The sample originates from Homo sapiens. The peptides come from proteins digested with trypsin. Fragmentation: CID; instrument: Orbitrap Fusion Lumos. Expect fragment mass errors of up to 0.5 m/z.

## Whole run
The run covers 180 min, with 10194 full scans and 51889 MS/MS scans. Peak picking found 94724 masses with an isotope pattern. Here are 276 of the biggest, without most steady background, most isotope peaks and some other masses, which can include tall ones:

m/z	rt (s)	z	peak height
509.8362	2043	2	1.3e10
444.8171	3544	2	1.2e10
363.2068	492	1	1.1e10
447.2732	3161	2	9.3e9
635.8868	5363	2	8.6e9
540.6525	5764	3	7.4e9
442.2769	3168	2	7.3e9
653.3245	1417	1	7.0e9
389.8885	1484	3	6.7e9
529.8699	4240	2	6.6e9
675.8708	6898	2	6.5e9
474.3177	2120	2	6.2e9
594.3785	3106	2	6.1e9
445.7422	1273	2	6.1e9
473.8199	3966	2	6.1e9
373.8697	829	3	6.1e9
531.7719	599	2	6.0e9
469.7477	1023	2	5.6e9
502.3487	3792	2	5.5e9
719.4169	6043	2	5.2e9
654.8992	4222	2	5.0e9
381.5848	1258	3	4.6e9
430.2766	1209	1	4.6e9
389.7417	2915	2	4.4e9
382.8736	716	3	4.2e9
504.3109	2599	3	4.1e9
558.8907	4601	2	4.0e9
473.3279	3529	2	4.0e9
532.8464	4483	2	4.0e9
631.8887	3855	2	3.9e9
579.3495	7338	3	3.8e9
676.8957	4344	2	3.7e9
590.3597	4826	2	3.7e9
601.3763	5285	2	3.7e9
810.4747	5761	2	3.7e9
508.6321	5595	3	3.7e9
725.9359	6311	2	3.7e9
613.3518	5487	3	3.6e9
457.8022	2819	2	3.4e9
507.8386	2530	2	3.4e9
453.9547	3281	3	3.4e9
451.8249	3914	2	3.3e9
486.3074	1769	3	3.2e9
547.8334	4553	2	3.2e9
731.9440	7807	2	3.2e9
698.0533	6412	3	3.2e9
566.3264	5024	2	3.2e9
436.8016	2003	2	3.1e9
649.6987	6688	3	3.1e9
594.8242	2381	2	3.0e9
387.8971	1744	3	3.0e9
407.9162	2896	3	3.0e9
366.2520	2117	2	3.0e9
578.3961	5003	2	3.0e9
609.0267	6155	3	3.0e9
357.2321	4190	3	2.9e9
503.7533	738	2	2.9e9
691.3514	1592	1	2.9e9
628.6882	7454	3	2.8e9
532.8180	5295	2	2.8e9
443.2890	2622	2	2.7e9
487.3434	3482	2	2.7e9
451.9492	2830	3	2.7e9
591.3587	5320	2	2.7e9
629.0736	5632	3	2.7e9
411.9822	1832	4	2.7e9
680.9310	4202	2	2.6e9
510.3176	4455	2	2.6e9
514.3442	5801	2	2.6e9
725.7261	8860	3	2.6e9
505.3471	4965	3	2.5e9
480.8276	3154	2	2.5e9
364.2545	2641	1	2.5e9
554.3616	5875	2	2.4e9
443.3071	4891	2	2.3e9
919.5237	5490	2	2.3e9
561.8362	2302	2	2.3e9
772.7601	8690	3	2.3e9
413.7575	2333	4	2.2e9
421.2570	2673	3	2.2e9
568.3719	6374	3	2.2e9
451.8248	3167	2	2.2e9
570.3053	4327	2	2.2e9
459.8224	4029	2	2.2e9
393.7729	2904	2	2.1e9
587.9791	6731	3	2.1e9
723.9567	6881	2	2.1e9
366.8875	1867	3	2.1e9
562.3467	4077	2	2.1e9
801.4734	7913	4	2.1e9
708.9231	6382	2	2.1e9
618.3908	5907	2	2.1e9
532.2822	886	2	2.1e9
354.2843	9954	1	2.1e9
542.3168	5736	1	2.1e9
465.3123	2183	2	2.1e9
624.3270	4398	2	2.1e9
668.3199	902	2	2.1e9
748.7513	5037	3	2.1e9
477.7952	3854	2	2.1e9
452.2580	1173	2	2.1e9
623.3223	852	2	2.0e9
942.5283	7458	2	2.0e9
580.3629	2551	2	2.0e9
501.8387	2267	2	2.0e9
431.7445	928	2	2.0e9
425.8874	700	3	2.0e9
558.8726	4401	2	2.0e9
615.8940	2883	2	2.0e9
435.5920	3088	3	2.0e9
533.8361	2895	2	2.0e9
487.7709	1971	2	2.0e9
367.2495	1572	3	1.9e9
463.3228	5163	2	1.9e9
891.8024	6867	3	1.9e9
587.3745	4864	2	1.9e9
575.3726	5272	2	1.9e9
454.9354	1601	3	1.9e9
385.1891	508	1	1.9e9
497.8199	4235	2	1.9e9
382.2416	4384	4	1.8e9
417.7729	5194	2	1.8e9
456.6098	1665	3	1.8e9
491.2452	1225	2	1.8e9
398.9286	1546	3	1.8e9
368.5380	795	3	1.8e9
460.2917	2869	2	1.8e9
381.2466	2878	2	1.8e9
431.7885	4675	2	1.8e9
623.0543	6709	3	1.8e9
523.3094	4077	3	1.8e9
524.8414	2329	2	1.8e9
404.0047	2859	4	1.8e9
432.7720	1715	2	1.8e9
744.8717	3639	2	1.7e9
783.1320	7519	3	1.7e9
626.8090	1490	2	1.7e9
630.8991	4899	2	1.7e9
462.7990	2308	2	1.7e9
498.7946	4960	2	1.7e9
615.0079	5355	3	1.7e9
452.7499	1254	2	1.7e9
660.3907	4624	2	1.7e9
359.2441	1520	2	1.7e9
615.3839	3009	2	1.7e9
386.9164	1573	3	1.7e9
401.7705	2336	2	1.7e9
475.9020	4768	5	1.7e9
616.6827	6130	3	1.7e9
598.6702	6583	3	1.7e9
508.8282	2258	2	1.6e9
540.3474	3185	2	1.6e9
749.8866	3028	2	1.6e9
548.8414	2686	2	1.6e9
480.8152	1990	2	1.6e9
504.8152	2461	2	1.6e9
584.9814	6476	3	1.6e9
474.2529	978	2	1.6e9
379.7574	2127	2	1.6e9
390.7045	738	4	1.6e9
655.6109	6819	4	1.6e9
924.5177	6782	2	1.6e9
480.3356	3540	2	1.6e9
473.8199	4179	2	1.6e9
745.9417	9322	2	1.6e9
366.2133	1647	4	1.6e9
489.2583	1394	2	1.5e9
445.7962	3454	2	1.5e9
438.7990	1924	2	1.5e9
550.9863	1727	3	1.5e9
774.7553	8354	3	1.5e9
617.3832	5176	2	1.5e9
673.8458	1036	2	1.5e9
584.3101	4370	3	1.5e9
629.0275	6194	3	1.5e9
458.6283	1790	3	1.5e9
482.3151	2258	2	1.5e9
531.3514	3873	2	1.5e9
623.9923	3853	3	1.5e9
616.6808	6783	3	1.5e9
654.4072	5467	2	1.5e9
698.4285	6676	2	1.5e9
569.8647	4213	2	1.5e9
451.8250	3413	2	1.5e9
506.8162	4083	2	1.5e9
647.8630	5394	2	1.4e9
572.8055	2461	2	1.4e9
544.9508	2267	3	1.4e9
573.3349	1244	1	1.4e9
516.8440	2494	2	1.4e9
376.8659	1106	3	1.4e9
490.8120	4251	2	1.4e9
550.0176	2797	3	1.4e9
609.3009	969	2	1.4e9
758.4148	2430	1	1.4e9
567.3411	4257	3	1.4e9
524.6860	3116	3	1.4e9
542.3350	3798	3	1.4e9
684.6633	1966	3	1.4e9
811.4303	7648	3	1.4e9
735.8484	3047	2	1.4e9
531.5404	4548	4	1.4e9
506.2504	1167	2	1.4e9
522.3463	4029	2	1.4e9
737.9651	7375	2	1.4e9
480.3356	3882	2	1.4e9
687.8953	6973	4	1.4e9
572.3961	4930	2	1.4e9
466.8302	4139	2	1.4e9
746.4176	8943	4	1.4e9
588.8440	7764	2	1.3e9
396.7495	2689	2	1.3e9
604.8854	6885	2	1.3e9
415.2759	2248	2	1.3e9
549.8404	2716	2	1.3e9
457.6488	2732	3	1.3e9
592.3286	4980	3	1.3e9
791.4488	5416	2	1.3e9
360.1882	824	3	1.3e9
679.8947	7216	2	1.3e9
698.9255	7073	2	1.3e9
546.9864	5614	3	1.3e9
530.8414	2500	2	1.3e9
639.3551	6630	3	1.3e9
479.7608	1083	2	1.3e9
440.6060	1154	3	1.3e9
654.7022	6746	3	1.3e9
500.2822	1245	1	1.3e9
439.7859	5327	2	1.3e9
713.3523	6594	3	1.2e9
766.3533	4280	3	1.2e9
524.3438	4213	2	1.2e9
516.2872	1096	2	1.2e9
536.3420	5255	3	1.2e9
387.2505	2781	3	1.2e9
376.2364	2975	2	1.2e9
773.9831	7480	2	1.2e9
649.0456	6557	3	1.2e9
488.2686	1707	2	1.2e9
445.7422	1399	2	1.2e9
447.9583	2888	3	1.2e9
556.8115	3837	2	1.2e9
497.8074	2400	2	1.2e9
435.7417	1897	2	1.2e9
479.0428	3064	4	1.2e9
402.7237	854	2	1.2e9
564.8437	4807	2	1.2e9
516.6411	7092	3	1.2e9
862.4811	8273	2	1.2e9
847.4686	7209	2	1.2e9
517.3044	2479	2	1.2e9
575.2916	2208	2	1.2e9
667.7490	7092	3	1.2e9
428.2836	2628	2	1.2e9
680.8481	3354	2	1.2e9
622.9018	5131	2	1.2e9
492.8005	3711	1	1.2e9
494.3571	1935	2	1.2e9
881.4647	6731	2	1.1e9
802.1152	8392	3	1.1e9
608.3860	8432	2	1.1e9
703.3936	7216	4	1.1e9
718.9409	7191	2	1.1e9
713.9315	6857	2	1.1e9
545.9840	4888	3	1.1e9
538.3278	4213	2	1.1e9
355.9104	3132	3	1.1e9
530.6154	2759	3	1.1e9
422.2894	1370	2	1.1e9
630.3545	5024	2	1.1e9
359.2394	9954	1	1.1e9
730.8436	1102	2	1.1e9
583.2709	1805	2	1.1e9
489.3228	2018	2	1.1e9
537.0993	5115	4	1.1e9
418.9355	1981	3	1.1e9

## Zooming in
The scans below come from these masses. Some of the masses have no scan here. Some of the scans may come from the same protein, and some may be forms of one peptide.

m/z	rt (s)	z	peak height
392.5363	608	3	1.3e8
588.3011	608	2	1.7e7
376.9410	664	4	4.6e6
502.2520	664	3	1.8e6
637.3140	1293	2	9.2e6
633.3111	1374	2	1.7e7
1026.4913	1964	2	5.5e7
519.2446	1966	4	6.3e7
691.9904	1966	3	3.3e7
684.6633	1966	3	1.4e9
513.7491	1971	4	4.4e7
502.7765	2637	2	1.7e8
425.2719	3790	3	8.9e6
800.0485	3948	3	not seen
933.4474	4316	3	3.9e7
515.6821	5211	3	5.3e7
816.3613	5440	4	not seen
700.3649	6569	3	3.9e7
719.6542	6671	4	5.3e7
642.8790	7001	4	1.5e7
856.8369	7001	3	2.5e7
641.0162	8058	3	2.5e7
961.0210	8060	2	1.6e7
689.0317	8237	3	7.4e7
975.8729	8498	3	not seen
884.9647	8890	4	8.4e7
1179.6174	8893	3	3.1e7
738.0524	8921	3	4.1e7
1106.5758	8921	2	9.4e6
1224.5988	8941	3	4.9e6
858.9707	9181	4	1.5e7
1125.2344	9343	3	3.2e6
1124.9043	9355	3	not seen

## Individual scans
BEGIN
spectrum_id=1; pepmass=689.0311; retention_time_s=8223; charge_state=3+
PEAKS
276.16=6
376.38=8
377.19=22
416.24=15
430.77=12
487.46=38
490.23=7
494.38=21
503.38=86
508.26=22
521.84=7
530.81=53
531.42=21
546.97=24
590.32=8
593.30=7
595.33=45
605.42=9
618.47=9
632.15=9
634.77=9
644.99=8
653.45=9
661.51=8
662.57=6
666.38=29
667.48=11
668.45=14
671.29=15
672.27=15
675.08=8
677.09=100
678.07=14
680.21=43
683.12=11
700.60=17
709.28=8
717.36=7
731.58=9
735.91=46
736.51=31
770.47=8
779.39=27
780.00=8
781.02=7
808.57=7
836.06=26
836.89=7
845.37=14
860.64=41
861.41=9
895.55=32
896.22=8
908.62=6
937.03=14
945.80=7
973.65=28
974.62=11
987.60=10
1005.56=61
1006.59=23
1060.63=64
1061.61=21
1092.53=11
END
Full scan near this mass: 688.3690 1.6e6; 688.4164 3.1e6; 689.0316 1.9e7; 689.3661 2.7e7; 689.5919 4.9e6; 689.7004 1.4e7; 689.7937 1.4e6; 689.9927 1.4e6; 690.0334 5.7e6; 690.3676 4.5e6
Matches:
  (+229.16)-TWTLELSPELASMTTR [0.99]
Source protein: Nuclear pore complex protein Nup205 (NUP205, Q92621)
Ions assigned: 276.16 (y2), 377.19 (y3), 508.26 (y4), 595.33 (y5), 666.38 (y6), 908.62 (y8), 1005.56 (y9), 503.38 (y9^2), 1092.53 (y10), 546.97 (y10^2), 618.47 (b3), 731.58 (b4), 860.64 (b5), 973.65 (b6), 487.46 (b6^2), 1060.63 (b7), 530.81 (b7^2), 700.60 (b10^2), 735.91 (b11^2), 895.55 (b14^2), 490.23 (y4-18), 770.47 (b12-18^2), 836.06 (b13-18^2), 937.03 (b15-18^2), 590.32 (a3), 779.39 (y7 or b12^2), 683.12 (prec-18^3), 667.48 (y6 M+1), 974.62 (b6 M+1), 1006.59 (y9 M+1), 1061.61 (b7 M+1)

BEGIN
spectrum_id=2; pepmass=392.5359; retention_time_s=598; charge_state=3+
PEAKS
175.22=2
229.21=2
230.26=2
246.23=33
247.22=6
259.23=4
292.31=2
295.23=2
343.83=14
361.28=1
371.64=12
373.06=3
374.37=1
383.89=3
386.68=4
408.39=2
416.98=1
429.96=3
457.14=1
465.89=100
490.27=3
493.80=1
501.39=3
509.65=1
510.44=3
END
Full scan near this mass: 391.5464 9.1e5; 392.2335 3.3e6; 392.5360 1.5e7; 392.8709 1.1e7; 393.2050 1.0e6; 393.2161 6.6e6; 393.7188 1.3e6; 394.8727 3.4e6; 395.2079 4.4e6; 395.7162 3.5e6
Matches:
  (+229.16)-NRADEDAR [0.99]
Source protein: Nuclear pore complex protein Nup205 (NUP205, Q92621)
Ions assigned: 246.23 (y2), 490.27 (y4), 343.83 (b4^2), 465.89 (b6^2), 501.39 (b7^2)

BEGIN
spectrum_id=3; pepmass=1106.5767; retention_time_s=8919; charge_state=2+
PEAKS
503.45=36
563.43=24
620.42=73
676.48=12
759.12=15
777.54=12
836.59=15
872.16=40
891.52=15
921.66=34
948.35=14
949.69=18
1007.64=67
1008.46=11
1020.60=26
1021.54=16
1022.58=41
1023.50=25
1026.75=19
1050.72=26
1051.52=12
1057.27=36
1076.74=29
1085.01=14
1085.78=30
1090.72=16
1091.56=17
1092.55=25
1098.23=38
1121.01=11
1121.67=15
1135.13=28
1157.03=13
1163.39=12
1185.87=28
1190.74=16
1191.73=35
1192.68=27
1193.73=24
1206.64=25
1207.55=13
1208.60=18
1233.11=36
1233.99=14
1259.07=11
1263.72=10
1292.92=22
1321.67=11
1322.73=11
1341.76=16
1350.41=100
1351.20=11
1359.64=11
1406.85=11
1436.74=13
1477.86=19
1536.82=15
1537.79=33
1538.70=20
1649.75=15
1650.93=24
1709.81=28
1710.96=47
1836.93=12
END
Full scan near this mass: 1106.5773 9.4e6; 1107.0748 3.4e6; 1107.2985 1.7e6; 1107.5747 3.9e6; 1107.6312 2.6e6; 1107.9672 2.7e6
Matches:
  (+229.16)-FGEITNEAVSFLGDSLQR [0.99]
Source protein: Protein furry homolog-like (FRYL, O94915)
Ions assigned: 503.45 (y4), 1022.58 (y9), 1121.67 (y10), 1321.67 (y12), 1536.82 (y14), 1649.75 (y15), 563.43 (b3), 676.48 (b4), 777.54 (b5), 891.52 (b6), 1020.60 (b7), 1091.56 (b8), 1190.74 (b9), 1537.79 (b12), 1709.81 (b14), 1406.85 (b11-18), 1021.54 (b7 M+1), 1023.50 (y9 M+1), 1322.73 (y12 M+1), 1538.70 (b12 M+1)

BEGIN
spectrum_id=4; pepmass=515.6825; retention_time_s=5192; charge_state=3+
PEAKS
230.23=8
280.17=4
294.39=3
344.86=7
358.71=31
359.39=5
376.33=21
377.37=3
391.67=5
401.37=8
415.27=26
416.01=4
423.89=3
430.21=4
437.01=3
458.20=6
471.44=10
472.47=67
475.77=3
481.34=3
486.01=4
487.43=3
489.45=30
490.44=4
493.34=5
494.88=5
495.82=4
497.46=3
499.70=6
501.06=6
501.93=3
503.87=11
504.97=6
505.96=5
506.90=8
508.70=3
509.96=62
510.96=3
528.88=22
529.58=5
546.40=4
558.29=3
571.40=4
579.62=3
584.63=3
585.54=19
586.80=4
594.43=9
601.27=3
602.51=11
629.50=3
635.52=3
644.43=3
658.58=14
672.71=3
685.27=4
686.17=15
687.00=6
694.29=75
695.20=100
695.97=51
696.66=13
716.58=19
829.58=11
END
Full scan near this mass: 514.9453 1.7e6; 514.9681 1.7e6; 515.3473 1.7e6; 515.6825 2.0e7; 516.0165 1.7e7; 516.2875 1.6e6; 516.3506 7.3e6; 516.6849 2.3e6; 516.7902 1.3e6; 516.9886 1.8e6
Matches:
  (+229.16)-K(+229.16)ELNILK(+229.16) [0.90]
  (+229.16)-EK(+229.16)INLLK(+229.16) [0.10]
Different peptides fit this precursor.
Source protein: Protein CASP (CUX1, Q13948)
Ions assigned for the first candidate: 376.33 (y1), 489.45 (y2), 602.51 (y3), 472.47 (b4^2), 528.88 (b5^2), 358.71 (y4^2 or b2^2), 415.27 (y5^2 or b3^2), 585.54 (b6^2 or y3-17), 716.58 (y4 or b2), 829.58 (y5 or b3), 509.96 (prec-18^3), 377.37 (y1 M+1), 490.44 (y2 M+1)

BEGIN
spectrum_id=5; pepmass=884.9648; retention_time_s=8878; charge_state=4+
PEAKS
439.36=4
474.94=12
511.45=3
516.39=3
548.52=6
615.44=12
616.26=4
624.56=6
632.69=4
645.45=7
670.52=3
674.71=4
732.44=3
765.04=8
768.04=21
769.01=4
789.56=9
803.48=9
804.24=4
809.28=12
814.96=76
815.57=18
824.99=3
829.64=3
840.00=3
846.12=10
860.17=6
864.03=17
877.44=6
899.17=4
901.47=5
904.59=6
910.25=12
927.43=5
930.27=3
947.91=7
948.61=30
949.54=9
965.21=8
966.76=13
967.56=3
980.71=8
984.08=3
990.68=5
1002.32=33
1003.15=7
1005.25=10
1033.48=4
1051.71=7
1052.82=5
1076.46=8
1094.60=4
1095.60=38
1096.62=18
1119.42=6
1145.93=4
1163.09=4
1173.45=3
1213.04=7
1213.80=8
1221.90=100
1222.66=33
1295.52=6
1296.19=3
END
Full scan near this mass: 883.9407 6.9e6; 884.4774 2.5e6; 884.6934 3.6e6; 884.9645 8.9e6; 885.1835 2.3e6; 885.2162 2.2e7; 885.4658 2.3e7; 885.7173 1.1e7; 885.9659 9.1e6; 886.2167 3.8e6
Matches:
  (+229.16)-GAGTVFDAFPDQVAIQLNDTHPALAIPELMR [0.99]
Source protein: Glycogen phosphorylase, liver form (PYGL, P06737)
Ions assigned: 645.45 (y5), 829.64 (y7), 789.56 (y14^2), 846.12 (y15^2), 910.25 (y16^2), 966.76 (y17^2), 1002.32 (y18^2), 1051.71 (y19^2), 1173.45 (y21^2), 1221.90 (y22^2), 814.96 (y22^3), 1295.52 (y23^2), 864.03 (y23^3), 516.39 (b4), 615.44 (b5), 877.44 (b7), 948.61 (b8), 474.94 (b8^2), 1095.60 (b9), 768.04 (b13^2), 803.48 (b14^2), 860.17 (b15^2), 980.71 (b17^2), 616.26 (b5 M+1), 949.54 (b8 M+1), 1096.62 (b9 M+1)

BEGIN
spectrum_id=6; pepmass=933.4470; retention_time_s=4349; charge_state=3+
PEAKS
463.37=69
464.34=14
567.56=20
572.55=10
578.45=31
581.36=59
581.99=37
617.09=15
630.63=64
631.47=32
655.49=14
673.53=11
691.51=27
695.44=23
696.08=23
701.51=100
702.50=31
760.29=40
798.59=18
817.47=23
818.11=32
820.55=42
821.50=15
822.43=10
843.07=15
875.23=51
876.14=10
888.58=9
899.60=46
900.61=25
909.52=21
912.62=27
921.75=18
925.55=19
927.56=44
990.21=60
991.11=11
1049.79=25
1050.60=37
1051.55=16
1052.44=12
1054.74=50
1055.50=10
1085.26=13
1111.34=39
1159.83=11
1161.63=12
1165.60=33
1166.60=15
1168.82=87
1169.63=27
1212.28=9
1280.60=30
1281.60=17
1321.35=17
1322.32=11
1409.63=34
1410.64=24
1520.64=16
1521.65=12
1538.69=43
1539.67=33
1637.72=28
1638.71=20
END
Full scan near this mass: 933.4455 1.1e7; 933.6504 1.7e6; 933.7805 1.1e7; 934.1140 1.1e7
Matches:
  (+42.01)-TEK(+229.16)APEPHVEEDDDDELDSK(+229.16) [0.99]
Source protein: Rho GDP-dissociation inhibitor 2 (ARHGDIB, P52566)
Ions assigned: 463.37 (y2), 578.45 (y3), 691.51 (y4), 820.55 (y5), 1050.60 (y7), 1165.60 (y8), 1280.60 (y9), 1409.63 (y10), 1538.69 (y11), 1637.72 (y12), 1049.79 (y16^2), 1085.26 (y17^2), 843.07 (y18^3), 701.51 (b4), 798.59 (b5), 927.56 (b6), 1161.63 (b8), 581.36 (b8^2), 695.44 (b10^2), 760.29 (b11^2), 817.47 (b12^2), 875.23 (b13^2), 990.21 (b15^2), 1054.74 (b16^2), 1111.34 (b17^2), 1168.82 (b18^2), 1212.28 (b19^2), 909.52 (b6-18), 673.53 (y4-18 or a4), 702.50 (b4 M+1), 821.50 (y5 M+1), 1051.55 (y7 M+1), 1166.60 (y8 M+1), 1281.60 (y9 M+1), 1410.64 (y10 M+1), 1539.67 (y11 M+1), 1638.71 (y12 M+1)

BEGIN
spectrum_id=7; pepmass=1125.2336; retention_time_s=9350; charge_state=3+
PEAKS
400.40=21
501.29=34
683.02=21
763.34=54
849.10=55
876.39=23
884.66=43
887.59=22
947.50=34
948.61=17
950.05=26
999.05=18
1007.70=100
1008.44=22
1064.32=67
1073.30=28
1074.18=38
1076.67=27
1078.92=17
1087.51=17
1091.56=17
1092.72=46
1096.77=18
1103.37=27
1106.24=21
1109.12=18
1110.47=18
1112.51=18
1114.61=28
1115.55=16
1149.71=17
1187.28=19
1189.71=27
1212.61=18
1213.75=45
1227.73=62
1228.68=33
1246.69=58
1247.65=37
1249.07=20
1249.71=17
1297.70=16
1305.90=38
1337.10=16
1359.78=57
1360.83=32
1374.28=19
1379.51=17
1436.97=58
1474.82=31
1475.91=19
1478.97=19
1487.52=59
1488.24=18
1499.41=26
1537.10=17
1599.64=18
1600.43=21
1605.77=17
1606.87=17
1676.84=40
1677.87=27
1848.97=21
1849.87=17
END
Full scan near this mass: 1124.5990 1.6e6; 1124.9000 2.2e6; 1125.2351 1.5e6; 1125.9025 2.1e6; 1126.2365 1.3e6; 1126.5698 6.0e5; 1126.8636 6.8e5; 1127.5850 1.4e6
Matches:
  (+229.16)-AVPFENLNIHC(+57.02)GDAMDLGLEAIFDQVVR at M+1 [0.99]
Source protein: Arylamine N-acetyltransferase 1 (NAT1, P18440)
Ions assigned: 501.29 (y4), 763.34 (y6), 947.50 (y8), 1076.67 (y9), 1189.71 (y10), 1246.69 (y11), 1359.78 (y12), 1474.82 (y13), 1605.77 (y14), 1676.84 (y15), 1848.97 (y17), 1187.28 (y21^2), 1487.52 (y26^2), 1537.10 (y27^2), 400.40 (b2), 1114.61 (b8), 1227.73 (b9), 683.02 (b10^2), 849.10 (b13^2), 884.66 (b14^2), 950.05 (b15^2), 1007.70 (b16^2), 1064.32 (b17^2), 1092.72 (b18^2), 1213.75 (b20^2), 1249.07 (b21^2), 1305.90 (b22^2), 1379.51 (b23^2), 1436.97 (b24^2), 1599.64 (b27^2), 887.59 (b6 or y16-18^2), 948.61 (y8 M+1), 1115.55 (b8 M+1), 1228.68 (b9 M+1), 1247.65 (y11 M+1), 1360.83 (y12 M+1), 1475.91 (y13 M+1), 1606.87 (y14 M+1), 1677.87 (y15 M+1), 1849.87 (y17 M+1)

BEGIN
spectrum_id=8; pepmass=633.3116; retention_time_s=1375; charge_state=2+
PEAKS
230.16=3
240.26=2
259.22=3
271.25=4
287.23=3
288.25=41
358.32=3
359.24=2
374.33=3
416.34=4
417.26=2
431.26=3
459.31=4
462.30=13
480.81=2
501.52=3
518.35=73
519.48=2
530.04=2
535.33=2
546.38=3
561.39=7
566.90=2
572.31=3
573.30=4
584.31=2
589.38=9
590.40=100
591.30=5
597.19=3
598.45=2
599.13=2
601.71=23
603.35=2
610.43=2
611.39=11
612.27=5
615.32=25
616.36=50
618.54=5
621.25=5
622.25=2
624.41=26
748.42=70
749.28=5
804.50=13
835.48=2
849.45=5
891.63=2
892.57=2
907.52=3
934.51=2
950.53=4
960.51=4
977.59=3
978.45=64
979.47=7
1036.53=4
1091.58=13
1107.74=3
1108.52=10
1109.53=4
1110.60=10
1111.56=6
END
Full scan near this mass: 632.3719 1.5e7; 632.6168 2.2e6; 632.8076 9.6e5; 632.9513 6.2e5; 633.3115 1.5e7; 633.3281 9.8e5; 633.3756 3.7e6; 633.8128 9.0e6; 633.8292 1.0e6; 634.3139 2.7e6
Matches:
  (+229.16)-GSGSDDTELR [0.99]
Source protein: Protein CASP (CUX1, Q13948)
Ions assigned: 288.25 (y2), 417.26 (y3), 748.42 (y6), 835.48 (y7), 287.23 (b1), 374.33 (b2), 431.26 (b3), 849.45 (b7), 978.45 (b8), 1091.58 (b9), 271.25 (y2-17), 615.32 (b5-18), 960.51 (b8-18), 259.22 (a1), 950.53 (a8), 518.35 (y4 or b4), 616.36 (y5-17 or b5-17), 624.41 (prec-18^2), 749.28 (y6 M+1)

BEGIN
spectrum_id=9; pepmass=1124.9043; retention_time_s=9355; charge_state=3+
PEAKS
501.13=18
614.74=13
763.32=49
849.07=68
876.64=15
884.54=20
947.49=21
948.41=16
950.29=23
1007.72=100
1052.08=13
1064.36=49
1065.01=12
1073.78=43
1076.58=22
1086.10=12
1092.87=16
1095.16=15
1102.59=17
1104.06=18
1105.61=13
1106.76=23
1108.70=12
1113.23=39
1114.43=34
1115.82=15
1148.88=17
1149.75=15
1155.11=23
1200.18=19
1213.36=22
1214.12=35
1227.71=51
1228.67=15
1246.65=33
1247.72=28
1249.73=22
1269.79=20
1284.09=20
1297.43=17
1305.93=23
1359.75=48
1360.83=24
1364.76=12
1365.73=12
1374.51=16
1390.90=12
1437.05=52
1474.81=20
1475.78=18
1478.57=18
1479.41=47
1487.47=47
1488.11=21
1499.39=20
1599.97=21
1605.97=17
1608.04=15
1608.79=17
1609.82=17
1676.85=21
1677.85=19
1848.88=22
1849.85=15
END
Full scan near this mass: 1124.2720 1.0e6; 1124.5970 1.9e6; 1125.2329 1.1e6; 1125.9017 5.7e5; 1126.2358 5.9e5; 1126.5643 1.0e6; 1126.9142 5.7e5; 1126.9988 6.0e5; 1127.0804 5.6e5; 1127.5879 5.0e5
Matches:
  (+229.16)-AVPFENLNIHC(+57.02)GDAMDLGLEAIFDQVVR [0.99]
Source protein: Arylamine N-acetyltransferase 1 (NAT1, P18440)
Ions assigned: 763.32 (y6), 947.49 (y8), 1076.58 (y9), 1246.65 (y11), 1359.75 (y12), 1474.81 (y13), 1676.85 (y15), 1848.88 (y17), 1073.78 (y19^2), 1487.47 (y26^2), 1227.71 (b9), 1364.76 (b10), 849.07 (b13^2), 884.54 (b14^2), 950.29 (b15^2), 1007.72 (b16^2), 1064.36 (b17^2), 1092.87 (b18^2), 1305.93 (b22^2), 1437.05 (b24^2), 1599.97 (b27^2), 948.41 (y8 M+1), 1247.72 (y11 M+1), 1360.83 (y12 M+1), 1365.73 (b10 M+1), 1475.78 (y13 M+1), 1677.85 (y15 M+1), 1849.85 (y17 M+1)

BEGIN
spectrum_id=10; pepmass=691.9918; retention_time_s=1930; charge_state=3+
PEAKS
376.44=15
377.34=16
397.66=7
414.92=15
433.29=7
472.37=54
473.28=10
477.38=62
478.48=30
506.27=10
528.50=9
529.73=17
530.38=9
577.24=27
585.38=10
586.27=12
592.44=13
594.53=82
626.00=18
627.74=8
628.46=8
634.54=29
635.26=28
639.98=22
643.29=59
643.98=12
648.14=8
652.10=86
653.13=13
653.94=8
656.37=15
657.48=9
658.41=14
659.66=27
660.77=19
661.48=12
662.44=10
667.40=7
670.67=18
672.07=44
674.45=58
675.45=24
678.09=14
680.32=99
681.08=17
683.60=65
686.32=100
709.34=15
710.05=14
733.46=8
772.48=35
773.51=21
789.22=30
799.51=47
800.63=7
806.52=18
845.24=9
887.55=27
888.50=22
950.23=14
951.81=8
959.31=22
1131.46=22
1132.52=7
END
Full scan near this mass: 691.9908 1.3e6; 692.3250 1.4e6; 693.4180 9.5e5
Matches:
  (+229.16)-RAAEDDEDDDVDTK(+229.16), carrying a sodium ion in place of a proton (+21.982 Da) at an undetermined site [0.90]
Source protein: Prothymosin alpha (PTMA, P06454)
Ions assigned: 376.44 (y1), 477.38 (y2), 592.44 (y3), 806.52 (y5), 472.37 (y6^2), 529.73 (y7^2), 594.53 (y8^2), 652.10 (y9^2), 709.34 (y10^2), 845.24 (y13^2), 528.50 (b3), 772.48 (b5), 887.55 (b6), 1131.46 (b8), 799.51 (b12^2), 626.00 (b9-18^2), 683.60 (b10-18^2), 686.32 (prec-18^3), 773.51 (b5 M+1), 1132.52 (b8 M+1)

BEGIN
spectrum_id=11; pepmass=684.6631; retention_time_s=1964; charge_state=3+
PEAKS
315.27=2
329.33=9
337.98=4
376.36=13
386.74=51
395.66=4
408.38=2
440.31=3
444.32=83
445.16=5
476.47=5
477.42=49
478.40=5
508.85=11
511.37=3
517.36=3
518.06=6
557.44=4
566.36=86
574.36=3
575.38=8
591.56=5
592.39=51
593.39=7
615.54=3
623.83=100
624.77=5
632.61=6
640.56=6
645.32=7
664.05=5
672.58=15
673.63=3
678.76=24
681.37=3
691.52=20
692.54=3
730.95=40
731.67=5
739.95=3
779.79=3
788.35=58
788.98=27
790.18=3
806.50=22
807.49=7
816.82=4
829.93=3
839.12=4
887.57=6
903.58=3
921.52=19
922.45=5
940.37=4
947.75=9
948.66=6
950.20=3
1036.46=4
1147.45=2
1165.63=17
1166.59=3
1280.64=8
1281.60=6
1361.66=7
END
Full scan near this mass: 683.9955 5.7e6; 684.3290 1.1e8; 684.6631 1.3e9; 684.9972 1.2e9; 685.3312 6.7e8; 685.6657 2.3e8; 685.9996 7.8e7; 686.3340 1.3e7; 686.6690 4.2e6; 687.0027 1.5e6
Against scan 10, this peptide measures about 21.99 Da lighter. The peaks in common include scan 10's b6, y1, y2, y3 and y5. Shifted by that mass, divided by the ion's charge: scan 10's b12^2 to 788.35.
Matches:
  (+229.16)-RAAEDDEDDDVDTK(+229.16) [0.99]
Source protein: Prothymosin alpha (PTMA, P06454)
Ions assigned: 376.36 (y1), 477.42 (y2), 592.39 (y3), 691.52 (y4), 806.50 (y5), 921.52 (y6), 1165.63 (y8), 1280.64 (y9), 329.33 (b4^2), 386.74 (b5^2), 887.57 (b6), 444.32 (b6^2), 508.85 (b7^2), 566.36 (b8^2), 623.83 (b9^2), 1361.66 (b10), 681.37 (b10^2), 730.95 (b11^2), 788.35 (b12^2), 839.12 (b13^2), 575.38 (y3-17), 903.58 (y6-18), 511.37 (b3-17), 672.58 (b10-18^2), 678.76 (prec-18^3), 478.40 (y2 M+1), 593.39 (y3 M+1), 692.54 (y4 M+1), 807.49 (y5 M+1), 922.45 (y6 M+1), 1166.59 (y8 M+1), 1281.60 (y9 M+1)

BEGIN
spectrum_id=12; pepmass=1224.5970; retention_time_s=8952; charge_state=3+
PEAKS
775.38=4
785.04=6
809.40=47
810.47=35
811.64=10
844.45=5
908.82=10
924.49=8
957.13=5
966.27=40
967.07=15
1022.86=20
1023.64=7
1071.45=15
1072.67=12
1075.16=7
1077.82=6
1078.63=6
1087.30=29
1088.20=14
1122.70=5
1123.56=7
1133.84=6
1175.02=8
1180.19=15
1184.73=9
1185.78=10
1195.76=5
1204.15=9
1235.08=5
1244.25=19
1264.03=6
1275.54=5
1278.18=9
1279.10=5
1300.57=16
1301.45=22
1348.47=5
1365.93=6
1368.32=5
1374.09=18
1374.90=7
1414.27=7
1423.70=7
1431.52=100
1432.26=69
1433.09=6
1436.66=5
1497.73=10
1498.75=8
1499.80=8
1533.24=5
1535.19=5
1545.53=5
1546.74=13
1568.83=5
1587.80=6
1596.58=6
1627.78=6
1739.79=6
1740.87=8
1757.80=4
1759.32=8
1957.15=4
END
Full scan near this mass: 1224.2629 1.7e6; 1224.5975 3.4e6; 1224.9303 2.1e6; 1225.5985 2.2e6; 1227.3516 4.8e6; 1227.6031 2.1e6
Matches:
  (+229.16)-ASFK(+229.16)CPVCSSTFTDLEANQLFDPMTGTFR [0.90]
Source protein: General transcription factor IIE subunit 1 (GTF2E1, P29083)
Ions assigned: 809.40 (y7), 924.49 (y8), 1071.45 (y9), 1184.73 (y10), 1497.73 (y13), 1739.79 (y15), 1123.56 (b17^2), 1301.45 (b20^2), 1432.26 (b22^2), 1546.74 (b24^2), 1587.80 (b25-18^2), 1498.75 (y13 M+1)

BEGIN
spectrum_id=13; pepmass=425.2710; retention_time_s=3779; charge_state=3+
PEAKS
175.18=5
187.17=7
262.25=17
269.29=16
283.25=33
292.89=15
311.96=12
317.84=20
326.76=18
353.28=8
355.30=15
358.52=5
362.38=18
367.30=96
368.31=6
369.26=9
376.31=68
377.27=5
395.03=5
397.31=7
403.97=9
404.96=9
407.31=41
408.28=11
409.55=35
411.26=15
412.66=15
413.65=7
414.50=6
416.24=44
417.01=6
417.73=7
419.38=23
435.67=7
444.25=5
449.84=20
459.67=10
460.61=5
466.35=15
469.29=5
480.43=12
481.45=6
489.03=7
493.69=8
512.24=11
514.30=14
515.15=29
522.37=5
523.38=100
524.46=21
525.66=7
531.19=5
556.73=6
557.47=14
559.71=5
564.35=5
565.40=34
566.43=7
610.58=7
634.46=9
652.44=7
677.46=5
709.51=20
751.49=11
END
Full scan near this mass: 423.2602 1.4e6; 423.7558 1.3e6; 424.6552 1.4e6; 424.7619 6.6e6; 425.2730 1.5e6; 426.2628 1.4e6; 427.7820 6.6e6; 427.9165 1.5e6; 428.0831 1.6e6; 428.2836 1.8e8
Matches:
  (+229.16)-HVVSVFK(+229.16) [0.99]
Source protein: Protein furry homolog-like (FRYL, O94915) (or a close relative)
Ions assigned: 376.31 (y1), 523.38 (y2), 262.25 (y2^2), 311.96 (y3^2), 709.51 (y4), 355.30 (y4^2), 404.96 (y5^2), 367.30 (b1), 466.35 (b2), 565.40 (b3), 283.25 (b3^2), 652.44 (b4), 326.76 (b4^2), 751.49 (b5), 449.84 (b6^2), 634.46 (b4-18), 317.84 (b4-18^2), 419.38 (prec-18^3), 368.31 (b1 M+1), 377.27 (y1 M+1), 524.46 (y2 M+1), 566.43 (b3 M+1)

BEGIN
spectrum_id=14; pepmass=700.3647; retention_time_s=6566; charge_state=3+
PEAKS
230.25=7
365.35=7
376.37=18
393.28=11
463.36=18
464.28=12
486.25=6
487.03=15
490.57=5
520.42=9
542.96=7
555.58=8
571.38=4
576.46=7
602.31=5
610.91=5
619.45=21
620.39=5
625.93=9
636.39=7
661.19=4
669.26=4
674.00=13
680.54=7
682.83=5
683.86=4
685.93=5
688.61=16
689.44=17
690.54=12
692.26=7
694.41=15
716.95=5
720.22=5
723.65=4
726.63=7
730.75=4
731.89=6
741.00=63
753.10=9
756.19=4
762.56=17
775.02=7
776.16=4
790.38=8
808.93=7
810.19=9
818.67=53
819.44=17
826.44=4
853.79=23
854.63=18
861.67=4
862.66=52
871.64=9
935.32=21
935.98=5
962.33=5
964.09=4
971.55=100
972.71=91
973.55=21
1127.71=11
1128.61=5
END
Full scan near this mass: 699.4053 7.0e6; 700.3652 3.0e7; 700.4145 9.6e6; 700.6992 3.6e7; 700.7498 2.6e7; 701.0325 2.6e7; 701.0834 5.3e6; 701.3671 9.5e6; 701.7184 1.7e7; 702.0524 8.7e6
Matches:
  (+229.16)-YAPSGFYIASGDVSGK(+229.16) + a sodium ion in place of a proton (+21.982 Da) (site open) [0.90]
Source protein: WD repeat-containing protein 1 (WDR1, O75083)
Ions assigned: 376.37 (y1), 520.42 (y3), 619.45 (y4), 971.55 (y8), 486.25 (y8^2), 542.96 (y9^2), 726.63 (y12^2), 818.67 (y14^2), 393.28 (b1), 741.00 (b12^2), 790.38 (b13^2), 862.66 (b15^2), 731.89 (b12-18^2), 365.35 (a1), 853.79 (y15^2 or b15-18^2), 694.41 (prec-18^3)

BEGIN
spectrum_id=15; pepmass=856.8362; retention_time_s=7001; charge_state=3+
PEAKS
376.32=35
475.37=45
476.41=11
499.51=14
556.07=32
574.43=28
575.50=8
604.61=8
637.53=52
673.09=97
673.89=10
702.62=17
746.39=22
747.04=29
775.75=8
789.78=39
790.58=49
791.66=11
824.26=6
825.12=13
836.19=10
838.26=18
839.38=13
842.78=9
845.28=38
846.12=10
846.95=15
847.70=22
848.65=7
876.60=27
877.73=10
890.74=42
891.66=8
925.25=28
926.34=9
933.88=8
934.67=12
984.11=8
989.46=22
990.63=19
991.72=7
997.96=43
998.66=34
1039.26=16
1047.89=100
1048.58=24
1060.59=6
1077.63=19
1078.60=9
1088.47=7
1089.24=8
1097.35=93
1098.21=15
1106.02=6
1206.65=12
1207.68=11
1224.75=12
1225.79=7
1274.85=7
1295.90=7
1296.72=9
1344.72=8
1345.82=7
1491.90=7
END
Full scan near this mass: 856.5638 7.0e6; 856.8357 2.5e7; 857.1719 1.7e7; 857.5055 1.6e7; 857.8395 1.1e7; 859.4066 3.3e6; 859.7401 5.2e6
Matches:
  (+229.16)-EK(+229.16)PLALYAFSNSSQVVK(+229.16) [0.99]
Source protein: Aldehyde dehydrogenase family 3 member B1 (ALDH3B1, P43353)
Ions assigned: 376.32 (y1), 475.37 (y2), 574.43 (y3), 702.62 (y4), 876.60 (y6), 990.63 (y7), 1077.63 (y8), 1224.75 (y9), 1295.90 (y10), 1106.02 (y16^2), 499.51 (b5^2), 556.07 (b6^2), 637.53 (b7^2), 673.09 (b8^2), 1491.90 (b9), 746.39 (b9^2), 846.95 (b11^2), 890.74 (b12^2), 933.88 (b13^2), 997.96 (b14^2), 1047.89 (b15^2), 1097.35 (b16^2), 1060.59 (y8-17), 838.26 (b11-18^2), 925.25 (b13-18^2), 789.78 (b10^2 or y5), 476.41 (y2 M+1), 575.50 (y3 M+1), 877.73 (y6 M+1), 991.72 (y7 M+1), 1078.60 (y8 M+1), 1225.79 (y9 M+1)

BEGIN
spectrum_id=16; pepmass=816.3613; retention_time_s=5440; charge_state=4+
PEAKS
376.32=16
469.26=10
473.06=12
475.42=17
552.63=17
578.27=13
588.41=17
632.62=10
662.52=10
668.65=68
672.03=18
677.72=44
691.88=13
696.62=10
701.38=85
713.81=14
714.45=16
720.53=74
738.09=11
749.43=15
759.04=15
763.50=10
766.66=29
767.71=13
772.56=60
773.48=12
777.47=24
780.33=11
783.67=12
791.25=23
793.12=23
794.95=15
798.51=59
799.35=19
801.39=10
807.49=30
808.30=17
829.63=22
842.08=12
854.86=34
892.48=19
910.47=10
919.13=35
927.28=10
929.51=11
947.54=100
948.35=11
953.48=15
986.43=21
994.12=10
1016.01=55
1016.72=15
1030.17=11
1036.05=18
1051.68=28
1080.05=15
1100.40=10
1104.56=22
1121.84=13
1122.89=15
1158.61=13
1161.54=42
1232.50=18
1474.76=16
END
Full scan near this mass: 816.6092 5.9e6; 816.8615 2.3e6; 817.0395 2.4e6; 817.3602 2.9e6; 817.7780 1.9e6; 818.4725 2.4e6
Matches:
  (+229.16)-EGGIDMDAFQEREEGHAGPDDNEEVMR [0.99]
Source protein: General transcription factor IIE subunit 1 (GTF2E1, P29083)
Ions assigned: 777.47 (y6), 892.48 (y7), 1104.56 (y9), 1161.54 (y10), 1232.50 (y11), 713.81 (y13^2), 1158.61 (y20^2), 701.38 (b5), 919.13 (b14^2), 1016.01 (b16^2), 677.72 (b16^3), 1051.68 (b17^2), 1080.05 (b18^2), 720.53 (b18^3), 929.51 (b7-18), 854.86 (b13^2 or y22^3), 947.54 (b7 or b15^2)

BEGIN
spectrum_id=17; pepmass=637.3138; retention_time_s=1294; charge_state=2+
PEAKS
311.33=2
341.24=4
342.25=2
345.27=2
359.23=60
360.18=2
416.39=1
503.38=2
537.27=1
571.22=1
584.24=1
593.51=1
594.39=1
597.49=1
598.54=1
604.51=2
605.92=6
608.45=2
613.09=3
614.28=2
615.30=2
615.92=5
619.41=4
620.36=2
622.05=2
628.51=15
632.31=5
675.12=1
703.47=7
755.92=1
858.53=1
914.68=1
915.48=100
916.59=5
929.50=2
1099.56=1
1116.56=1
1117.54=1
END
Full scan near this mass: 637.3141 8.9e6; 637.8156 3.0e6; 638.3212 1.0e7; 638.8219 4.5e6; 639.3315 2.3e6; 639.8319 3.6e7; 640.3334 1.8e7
Matches:
  (+229.16)-DASEAPDPSR [0.99]
Source protein: Transcription elongation factor A protein 2 (TCEA2, Q15560)
Ions assigned: 359.23 (y3), 929.50 (y9), 345.27 (b1), 632.31 (b4), 703.47 (b5), 915.48 (b7), 1099.56 (b9), 341.24 (y3-18), 615.30 (b4-17), 604.51 (a4), 628.51 (prec-18^2), 360.18 (y3 M+1), 916.59 (b7 M+1)

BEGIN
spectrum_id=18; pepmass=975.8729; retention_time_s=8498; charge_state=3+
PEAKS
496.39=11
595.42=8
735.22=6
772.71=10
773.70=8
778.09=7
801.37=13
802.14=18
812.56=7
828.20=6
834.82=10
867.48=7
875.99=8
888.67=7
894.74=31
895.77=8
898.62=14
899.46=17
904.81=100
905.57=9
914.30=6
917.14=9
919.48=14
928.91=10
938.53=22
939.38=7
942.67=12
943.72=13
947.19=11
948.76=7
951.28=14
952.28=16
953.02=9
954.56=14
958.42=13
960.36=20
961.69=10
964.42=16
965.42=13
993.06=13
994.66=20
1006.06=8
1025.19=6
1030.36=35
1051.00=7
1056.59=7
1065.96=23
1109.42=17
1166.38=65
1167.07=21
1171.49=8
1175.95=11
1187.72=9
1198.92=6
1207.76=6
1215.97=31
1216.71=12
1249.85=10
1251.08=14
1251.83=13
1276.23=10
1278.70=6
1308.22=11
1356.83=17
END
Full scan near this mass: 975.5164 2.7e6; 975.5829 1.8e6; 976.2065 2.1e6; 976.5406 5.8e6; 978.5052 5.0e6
Matches:
  (+42.01)-ATPLAVNSAASLWGPYK(+229.16)DIWHK(+229.16) [0.99]
Source protein: Nuclear pore complex protein Nup205 (NUP205, Q92621)
Ions assigned: 894.74 (y10^2), 951.28 (y11^2), 994.66 (y12^2), 1030.36 (y13^2), 1065.96 (y14^2), 1109.42 (y15^2), 1166.38 (y16^2), 778.09 (y16^3), 1215.97 (y17^2), 1251.08 (y18^2), 1308.22 (y19^2), 904.81 (y20^3), 595.42 (b6), 867.48 (b9), 938.53 (b10), 1056.59 (y14-18^2), 496.39 (b5 or y2-17), 939.38 (b10 M+1)

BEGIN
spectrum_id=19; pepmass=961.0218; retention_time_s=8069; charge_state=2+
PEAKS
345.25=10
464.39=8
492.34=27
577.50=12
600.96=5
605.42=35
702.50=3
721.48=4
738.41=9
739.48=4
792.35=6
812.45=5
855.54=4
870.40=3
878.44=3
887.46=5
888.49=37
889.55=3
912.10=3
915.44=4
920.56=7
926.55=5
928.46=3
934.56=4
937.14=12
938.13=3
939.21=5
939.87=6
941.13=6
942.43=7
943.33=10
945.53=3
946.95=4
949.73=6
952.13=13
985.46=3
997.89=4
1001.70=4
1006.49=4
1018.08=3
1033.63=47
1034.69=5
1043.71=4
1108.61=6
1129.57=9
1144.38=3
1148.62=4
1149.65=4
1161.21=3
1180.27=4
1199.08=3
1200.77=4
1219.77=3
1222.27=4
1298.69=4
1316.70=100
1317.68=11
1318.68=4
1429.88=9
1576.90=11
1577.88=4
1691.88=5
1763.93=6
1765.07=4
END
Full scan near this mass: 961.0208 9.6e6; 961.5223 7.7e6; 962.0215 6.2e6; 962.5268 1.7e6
Matches:
  (+229.16)-DFLPADIQAQFAISR [0.99]
Source protein: Sorting nexin-8 (SNX8, Q9Y5X2)
Ions assigned: 721.48 (y6), 920.56 (y8), 1033.63 (y9), 1148.62 (y10), 1219.77 (y11), 1316.70 (y12), 1429.88 (y13), 1576.90 (y14), 345.25 (b1), 492.34 (b2), 605.42 (b3), 702.50 (b4), 888.49 (b6), 1001.70 (b7), 1129.57 (b8), 1200.77 (b9), 1298.69 (y12-18), 464.39 (a2), 577.50 (a3), 952.13 (prec-18^2), 889.55 (b6 M+1), 1034.69 (y9 M+1), 1149.65 (y10 M+1), 1317.68 (y12 M+1), 1577.88 (y14 M+1)

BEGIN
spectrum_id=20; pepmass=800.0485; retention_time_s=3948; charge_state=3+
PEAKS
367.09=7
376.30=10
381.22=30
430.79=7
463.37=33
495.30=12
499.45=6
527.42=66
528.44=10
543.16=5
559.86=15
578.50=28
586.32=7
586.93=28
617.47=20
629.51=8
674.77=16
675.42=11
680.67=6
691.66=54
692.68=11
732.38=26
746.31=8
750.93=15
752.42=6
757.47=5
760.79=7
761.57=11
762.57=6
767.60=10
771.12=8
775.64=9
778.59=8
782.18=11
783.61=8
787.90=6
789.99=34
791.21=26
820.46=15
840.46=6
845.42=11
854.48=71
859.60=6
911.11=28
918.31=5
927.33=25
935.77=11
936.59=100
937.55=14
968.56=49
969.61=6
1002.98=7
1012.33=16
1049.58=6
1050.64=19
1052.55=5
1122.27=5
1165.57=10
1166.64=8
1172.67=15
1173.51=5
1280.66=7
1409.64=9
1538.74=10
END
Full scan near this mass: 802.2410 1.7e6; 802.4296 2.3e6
Against scan 6, this peptide measures about 400.20 Da lighter. Shared peaks include that scan's y4, y5, y7, y8, y9, y10, y11 and y16^2. Moved by the same mass, divided by the ion's charge: scan 6's b6 to 527.42 (b3 here), b8 to 761.57 (b5 here), b8^2 to 381.22 (b5^2 here), b10^2 to 495.30 (b7^2 here), b11^2 to 559.86 (b8^2 here).
Matches:
  (+229.16)-APEPHVEEDDDDELDSK(+229.16) [0.99]
Source protein: Rho GDP-dissociation inhibitor 2 (ARHGDIB, P52566)
Ions assigned: 376.30 (y1), 463.37 (y2), 578.50 (y3), 691.66 (y4), 820.46 (y5), 935.77 (y6), 1050.64 (y7), 1165.57 (y8), 1280.66 (y9), 1409.64 (y10), 1538.74 (y11), 936.59 (y14^2), 1049.58 (y16^2), 527.42 (b3), 761.57 (b5), 381.22 (b5^2), 430.79 (b6^2), 495.30 (b7^2), 559.86 (b8^2), 617.47 (b9^2), 674.77 (b10^2), 732.38 (b11^2), 789.99 (b12^2), 854.48 (b13^2), 911.11 (b14^2), 968.56 (b15^2), 1012.33 (b16^2), 845.42 (b13-18^2), 1002.98 (b16-18^2), 499.45 (a3), 528.44 (b3 M+1), 692.68 (y4 M+1), 762.57 (b5 M+1), 1166.64 (y8 M+1)

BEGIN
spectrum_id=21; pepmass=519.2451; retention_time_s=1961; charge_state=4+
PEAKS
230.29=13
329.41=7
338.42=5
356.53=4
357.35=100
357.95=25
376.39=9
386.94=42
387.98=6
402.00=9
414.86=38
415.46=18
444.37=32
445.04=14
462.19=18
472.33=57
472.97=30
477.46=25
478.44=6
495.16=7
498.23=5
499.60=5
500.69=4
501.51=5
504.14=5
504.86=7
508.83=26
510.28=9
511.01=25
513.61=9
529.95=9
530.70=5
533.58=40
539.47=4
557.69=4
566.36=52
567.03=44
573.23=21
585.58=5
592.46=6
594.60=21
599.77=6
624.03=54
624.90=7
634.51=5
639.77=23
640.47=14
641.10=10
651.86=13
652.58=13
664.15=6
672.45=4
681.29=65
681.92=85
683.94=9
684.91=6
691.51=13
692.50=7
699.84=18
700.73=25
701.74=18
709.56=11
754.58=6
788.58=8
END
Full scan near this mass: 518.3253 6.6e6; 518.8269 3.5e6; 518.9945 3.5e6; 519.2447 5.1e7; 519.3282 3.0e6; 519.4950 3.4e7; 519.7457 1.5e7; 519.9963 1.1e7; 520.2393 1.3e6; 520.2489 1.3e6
Same neutral mass as scan 10, at another charge. A modification may sit on another residue here, which would move the fragments between the two sites. The peaks in common include scan 10's y1, y2, y6^2, y7^2, y8^2, y9^2 and y10^2.
Matches:
  (+229.16)-RAAEDDEDDDVDTK(+229.16), carrying a sodium ion in place of a proton (+21.982 Da) at an undetermined site [0.90]
Source protein: Prothymosin alpha (PTMA, P06454)
Ions assigned: 376.39 (y1), 477.46 (y2), 357.35 (y4^2), 414.86 (y5^2), 472.33 (y6^2), 529.95 (y7^2), 594.60 (y8^2), 651.86 (y9^2), 709.56 (y10^2), 386.94 (b5^2), 444.37 (b6^2), 508.83 (b7^2), 566.36 (b8^2), 624.03 (b9^2), 681.29 (b10^2), 510.28 (b3-18), 478.44 (y2 M+1)

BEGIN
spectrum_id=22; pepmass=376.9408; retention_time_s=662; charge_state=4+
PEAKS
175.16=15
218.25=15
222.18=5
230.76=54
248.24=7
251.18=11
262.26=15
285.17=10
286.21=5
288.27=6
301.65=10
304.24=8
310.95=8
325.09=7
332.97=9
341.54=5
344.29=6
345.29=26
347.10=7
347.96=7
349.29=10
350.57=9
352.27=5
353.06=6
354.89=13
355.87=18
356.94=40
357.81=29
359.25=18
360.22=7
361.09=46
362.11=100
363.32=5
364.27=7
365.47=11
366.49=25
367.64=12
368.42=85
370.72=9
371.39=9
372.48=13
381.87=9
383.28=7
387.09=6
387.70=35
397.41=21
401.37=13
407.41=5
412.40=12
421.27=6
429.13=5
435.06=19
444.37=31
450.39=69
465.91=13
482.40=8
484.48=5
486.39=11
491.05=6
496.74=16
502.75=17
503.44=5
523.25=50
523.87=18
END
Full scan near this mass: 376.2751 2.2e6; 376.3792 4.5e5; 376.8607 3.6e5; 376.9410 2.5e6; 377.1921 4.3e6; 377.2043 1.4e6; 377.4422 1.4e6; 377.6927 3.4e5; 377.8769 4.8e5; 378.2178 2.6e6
Matches:
  (+229.16)-DRYEHDRER [0.99]
Source protein: Zinc finger CCCH domain-containing protein 13 (ZC3H13, Q5T200)
Ions assigned: 175.16 (y1), 304.24 (y2), 230.76 (y3^2), 288.27 (y4^2), 356.94 (y5^2), 421.27 (y6^2), 502.75 (y7^2), 387.70 (y8^3), 345.29 (b1), 251.18 (b2^2), 397.41 (b4^2), 465.91 (b5^2), 523.25 (b6^2), 444.37 (b8^3)

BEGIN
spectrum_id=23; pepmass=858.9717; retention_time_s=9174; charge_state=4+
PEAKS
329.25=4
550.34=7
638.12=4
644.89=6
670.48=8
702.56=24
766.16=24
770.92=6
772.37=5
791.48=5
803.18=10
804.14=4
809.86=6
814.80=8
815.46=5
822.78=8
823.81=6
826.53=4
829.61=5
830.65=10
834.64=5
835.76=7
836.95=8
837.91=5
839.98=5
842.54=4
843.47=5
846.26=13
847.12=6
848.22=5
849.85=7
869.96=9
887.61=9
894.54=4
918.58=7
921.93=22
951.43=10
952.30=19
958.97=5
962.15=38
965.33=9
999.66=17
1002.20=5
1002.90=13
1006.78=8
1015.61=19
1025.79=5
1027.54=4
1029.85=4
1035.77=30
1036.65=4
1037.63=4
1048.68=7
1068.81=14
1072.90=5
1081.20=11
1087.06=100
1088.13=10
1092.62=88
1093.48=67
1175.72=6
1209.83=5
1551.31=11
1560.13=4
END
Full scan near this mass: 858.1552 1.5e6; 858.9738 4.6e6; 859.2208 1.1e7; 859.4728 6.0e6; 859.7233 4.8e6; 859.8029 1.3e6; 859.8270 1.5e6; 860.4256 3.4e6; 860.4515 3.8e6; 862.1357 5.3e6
Matches:
  (+229.16)-VVIEFNK(+229.16)DQLEEFK(+229.16)EAFELFDR [0.99]
Source protein: Myosin light chain 6B (MYL6B, P14649)
Ions assigned: 550.34 (y4), 826.53 (y6), 766.16 (y10^2), 830.65 (y11^2), 951.43 (y13^2), 1015.61 (y14^2), 1072.90 (y15^2), 921.93 (y18^3), 1002.90 (y20^3), 1035.77 (y21^3), 329.25 (b1), 670.48 (b4), 644.89 (b7^2), 702.56 (b8^2), 887.61 (b11^2), 952.30 (b12^2), 1025.79 (b13^2), 803.18 (b14^3), 846.26 (b15^3), 869.96 (b16^3), 962.15 (b18^3), 999.66 (b19^3), 1087.06 (b21^3), 1006.78 (y14-18^2)

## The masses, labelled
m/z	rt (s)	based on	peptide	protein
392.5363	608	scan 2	(+229.16)-NRADEDAR	NUP205
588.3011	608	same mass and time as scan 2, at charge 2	(+229.16)-NRADEDAR	NUP205
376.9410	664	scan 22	(+229.16)-DRYEHDRER	ZC3H13
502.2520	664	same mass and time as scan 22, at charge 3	(+229.16)-DRYEHDRER	ZC3H13
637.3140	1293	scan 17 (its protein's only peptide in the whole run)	(+229.16)-DASEAPDPSR	TCEA2 (rests on one peptide)
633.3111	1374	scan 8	(+229.16)-GSGSDDTELR	CUX1
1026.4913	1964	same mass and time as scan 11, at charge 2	(+229.16)-RAAEDDEDDDVDTK(+229.16)	PTMA
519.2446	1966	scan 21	(+229.16)-RAAEDDEDDDVDTK(+229.16) with a sodium ion in place of a proton (+21.982 Da); the site is not settled	PTMA
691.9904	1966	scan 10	(+229.16)-RAAEDDEDDDVDTK(+229.16) + a sodium ion in place of a proton (+21.982 Da) (site open)	PTMA
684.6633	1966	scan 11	(+229.16)-RAAEDDEDDDVDTK(+229.16)	PTMA
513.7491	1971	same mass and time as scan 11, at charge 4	(+229.16)-RAAEDDEDDDVDTK(+229.16)	PTMA
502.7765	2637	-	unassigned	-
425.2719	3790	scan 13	(+229.16)-HVVSVFK(+229.16)	FRYL (or a close relative)
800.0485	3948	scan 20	(+229.16)-APEPHVEEDDDDELDSK(+229.16)	ARHGDIB
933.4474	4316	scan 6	(+42.01)-TEK(+229.16)APEPHVEEDDDDELDSK(+229.16)	ARHGDIB
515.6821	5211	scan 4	(+229.16)-K(+229.16)ELNILK(+229.16)	CUX1
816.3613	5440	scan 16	(+229.16)-EGGIDMDAFQEREEGHAGPDDNEEVMR	GTF2E1
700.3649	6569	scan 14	(+229.16)-YAPSGFYIASGDVSGK(+229.16) with a sodium ion in place of a proton (+21.982 Da); the site is not settled	WDR1
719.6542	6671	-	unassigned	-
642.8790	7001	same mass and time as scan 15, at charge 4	(+229.16)-EK(+229.16)PLALYAFSNSSQVVK(+229.16)	ALDH3B1
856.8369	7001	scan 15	(+229.16)-EK(+229.16)PLALYAFSNSSQVVK(+229.16)	ALDH3B1
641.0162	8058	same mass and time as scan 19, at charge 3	(+229.16)-DFLPADIQAQFAISR	SNX8
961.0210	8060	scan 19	(+229.16)-DFLPADIQAQFAISR	SNX8
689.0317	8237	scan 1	(+229.16)-TWTLELSPELASMTTR	NUP205
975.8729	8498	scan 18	(+42.01)-ATPLAVNSAASLWGPYK(+229.16)DIWHK(+229.16)	NUP205
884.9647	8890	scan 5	(+229.16)-GAGTVFDAFPDQVAIQLNDTHPALAIPELMR	PYGL
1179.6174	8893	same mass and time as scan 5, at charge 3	(+229.16)-GAGTVFDAFPDQVAIQLNDTHPALAIPELMR	PYGL
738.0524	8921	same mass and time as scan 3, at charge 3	(+229.16)-FGEITNEAVSFLGDSLQR	FRYL
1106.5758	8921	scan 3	(+229.16)-FGEITNEAVSFLGDSLQR	FRYL
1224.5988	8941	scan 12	(+229.16)-ASFK(+229.16)CPVCSSTFTDLEANQLFDPMTGTFR	GTF2E1
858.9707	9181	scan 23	(+229.16)-VVIEFNK(+229.16)DQLEEFK(+229.16)EAFELFDR	MYL6B
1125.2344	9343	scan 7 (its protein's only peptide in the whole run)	(+229.16)-AVPFENLNIHC(+57.02)GDAMDLGLEAIFDQVVR at M+1	NAT1 (rests on one peptide)
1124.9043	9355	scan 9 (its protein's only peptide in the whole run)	(+229.16)-AVPFENLNIHC(+57.02)GDAMDLGLEAIFDQVVR	NAT1 (rests on one peptide)

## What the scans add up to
- Scans 1, 2 and 18: 3 peptides of Nuclear pore complex protein Nup205 (NUP205, Q92621). These scans cover residues 2-23, 157-172 and 412-419 of its 2012 residues.
- Scans 3 and 13: 2 peptides of Protein furry homolog-like (FRYL, O94915). These scans cover residues 1790-1796 and 2721-2738 of its 3013 residues. 1 of the peptides could also come from a close relative.
- Scans 4 and 8: 2 peptides of Protein CASP (CUX1, Q13948). These scans cover residues 367-373 and 561-570 of its 678 residues.
- Scans 6 and 20: 2 peptides of Rho GDP-dissociation inhibitor 2 (ARHGDIB, P52566). These scans cover residues 2-21 of its 201 residues.
- Scans 12 and 16: 2 peptides of General transcription factor IIE subunit 1 (GTF2E1, P29083). These scans cover residues 125-153 and 297-323 of its 439 residues.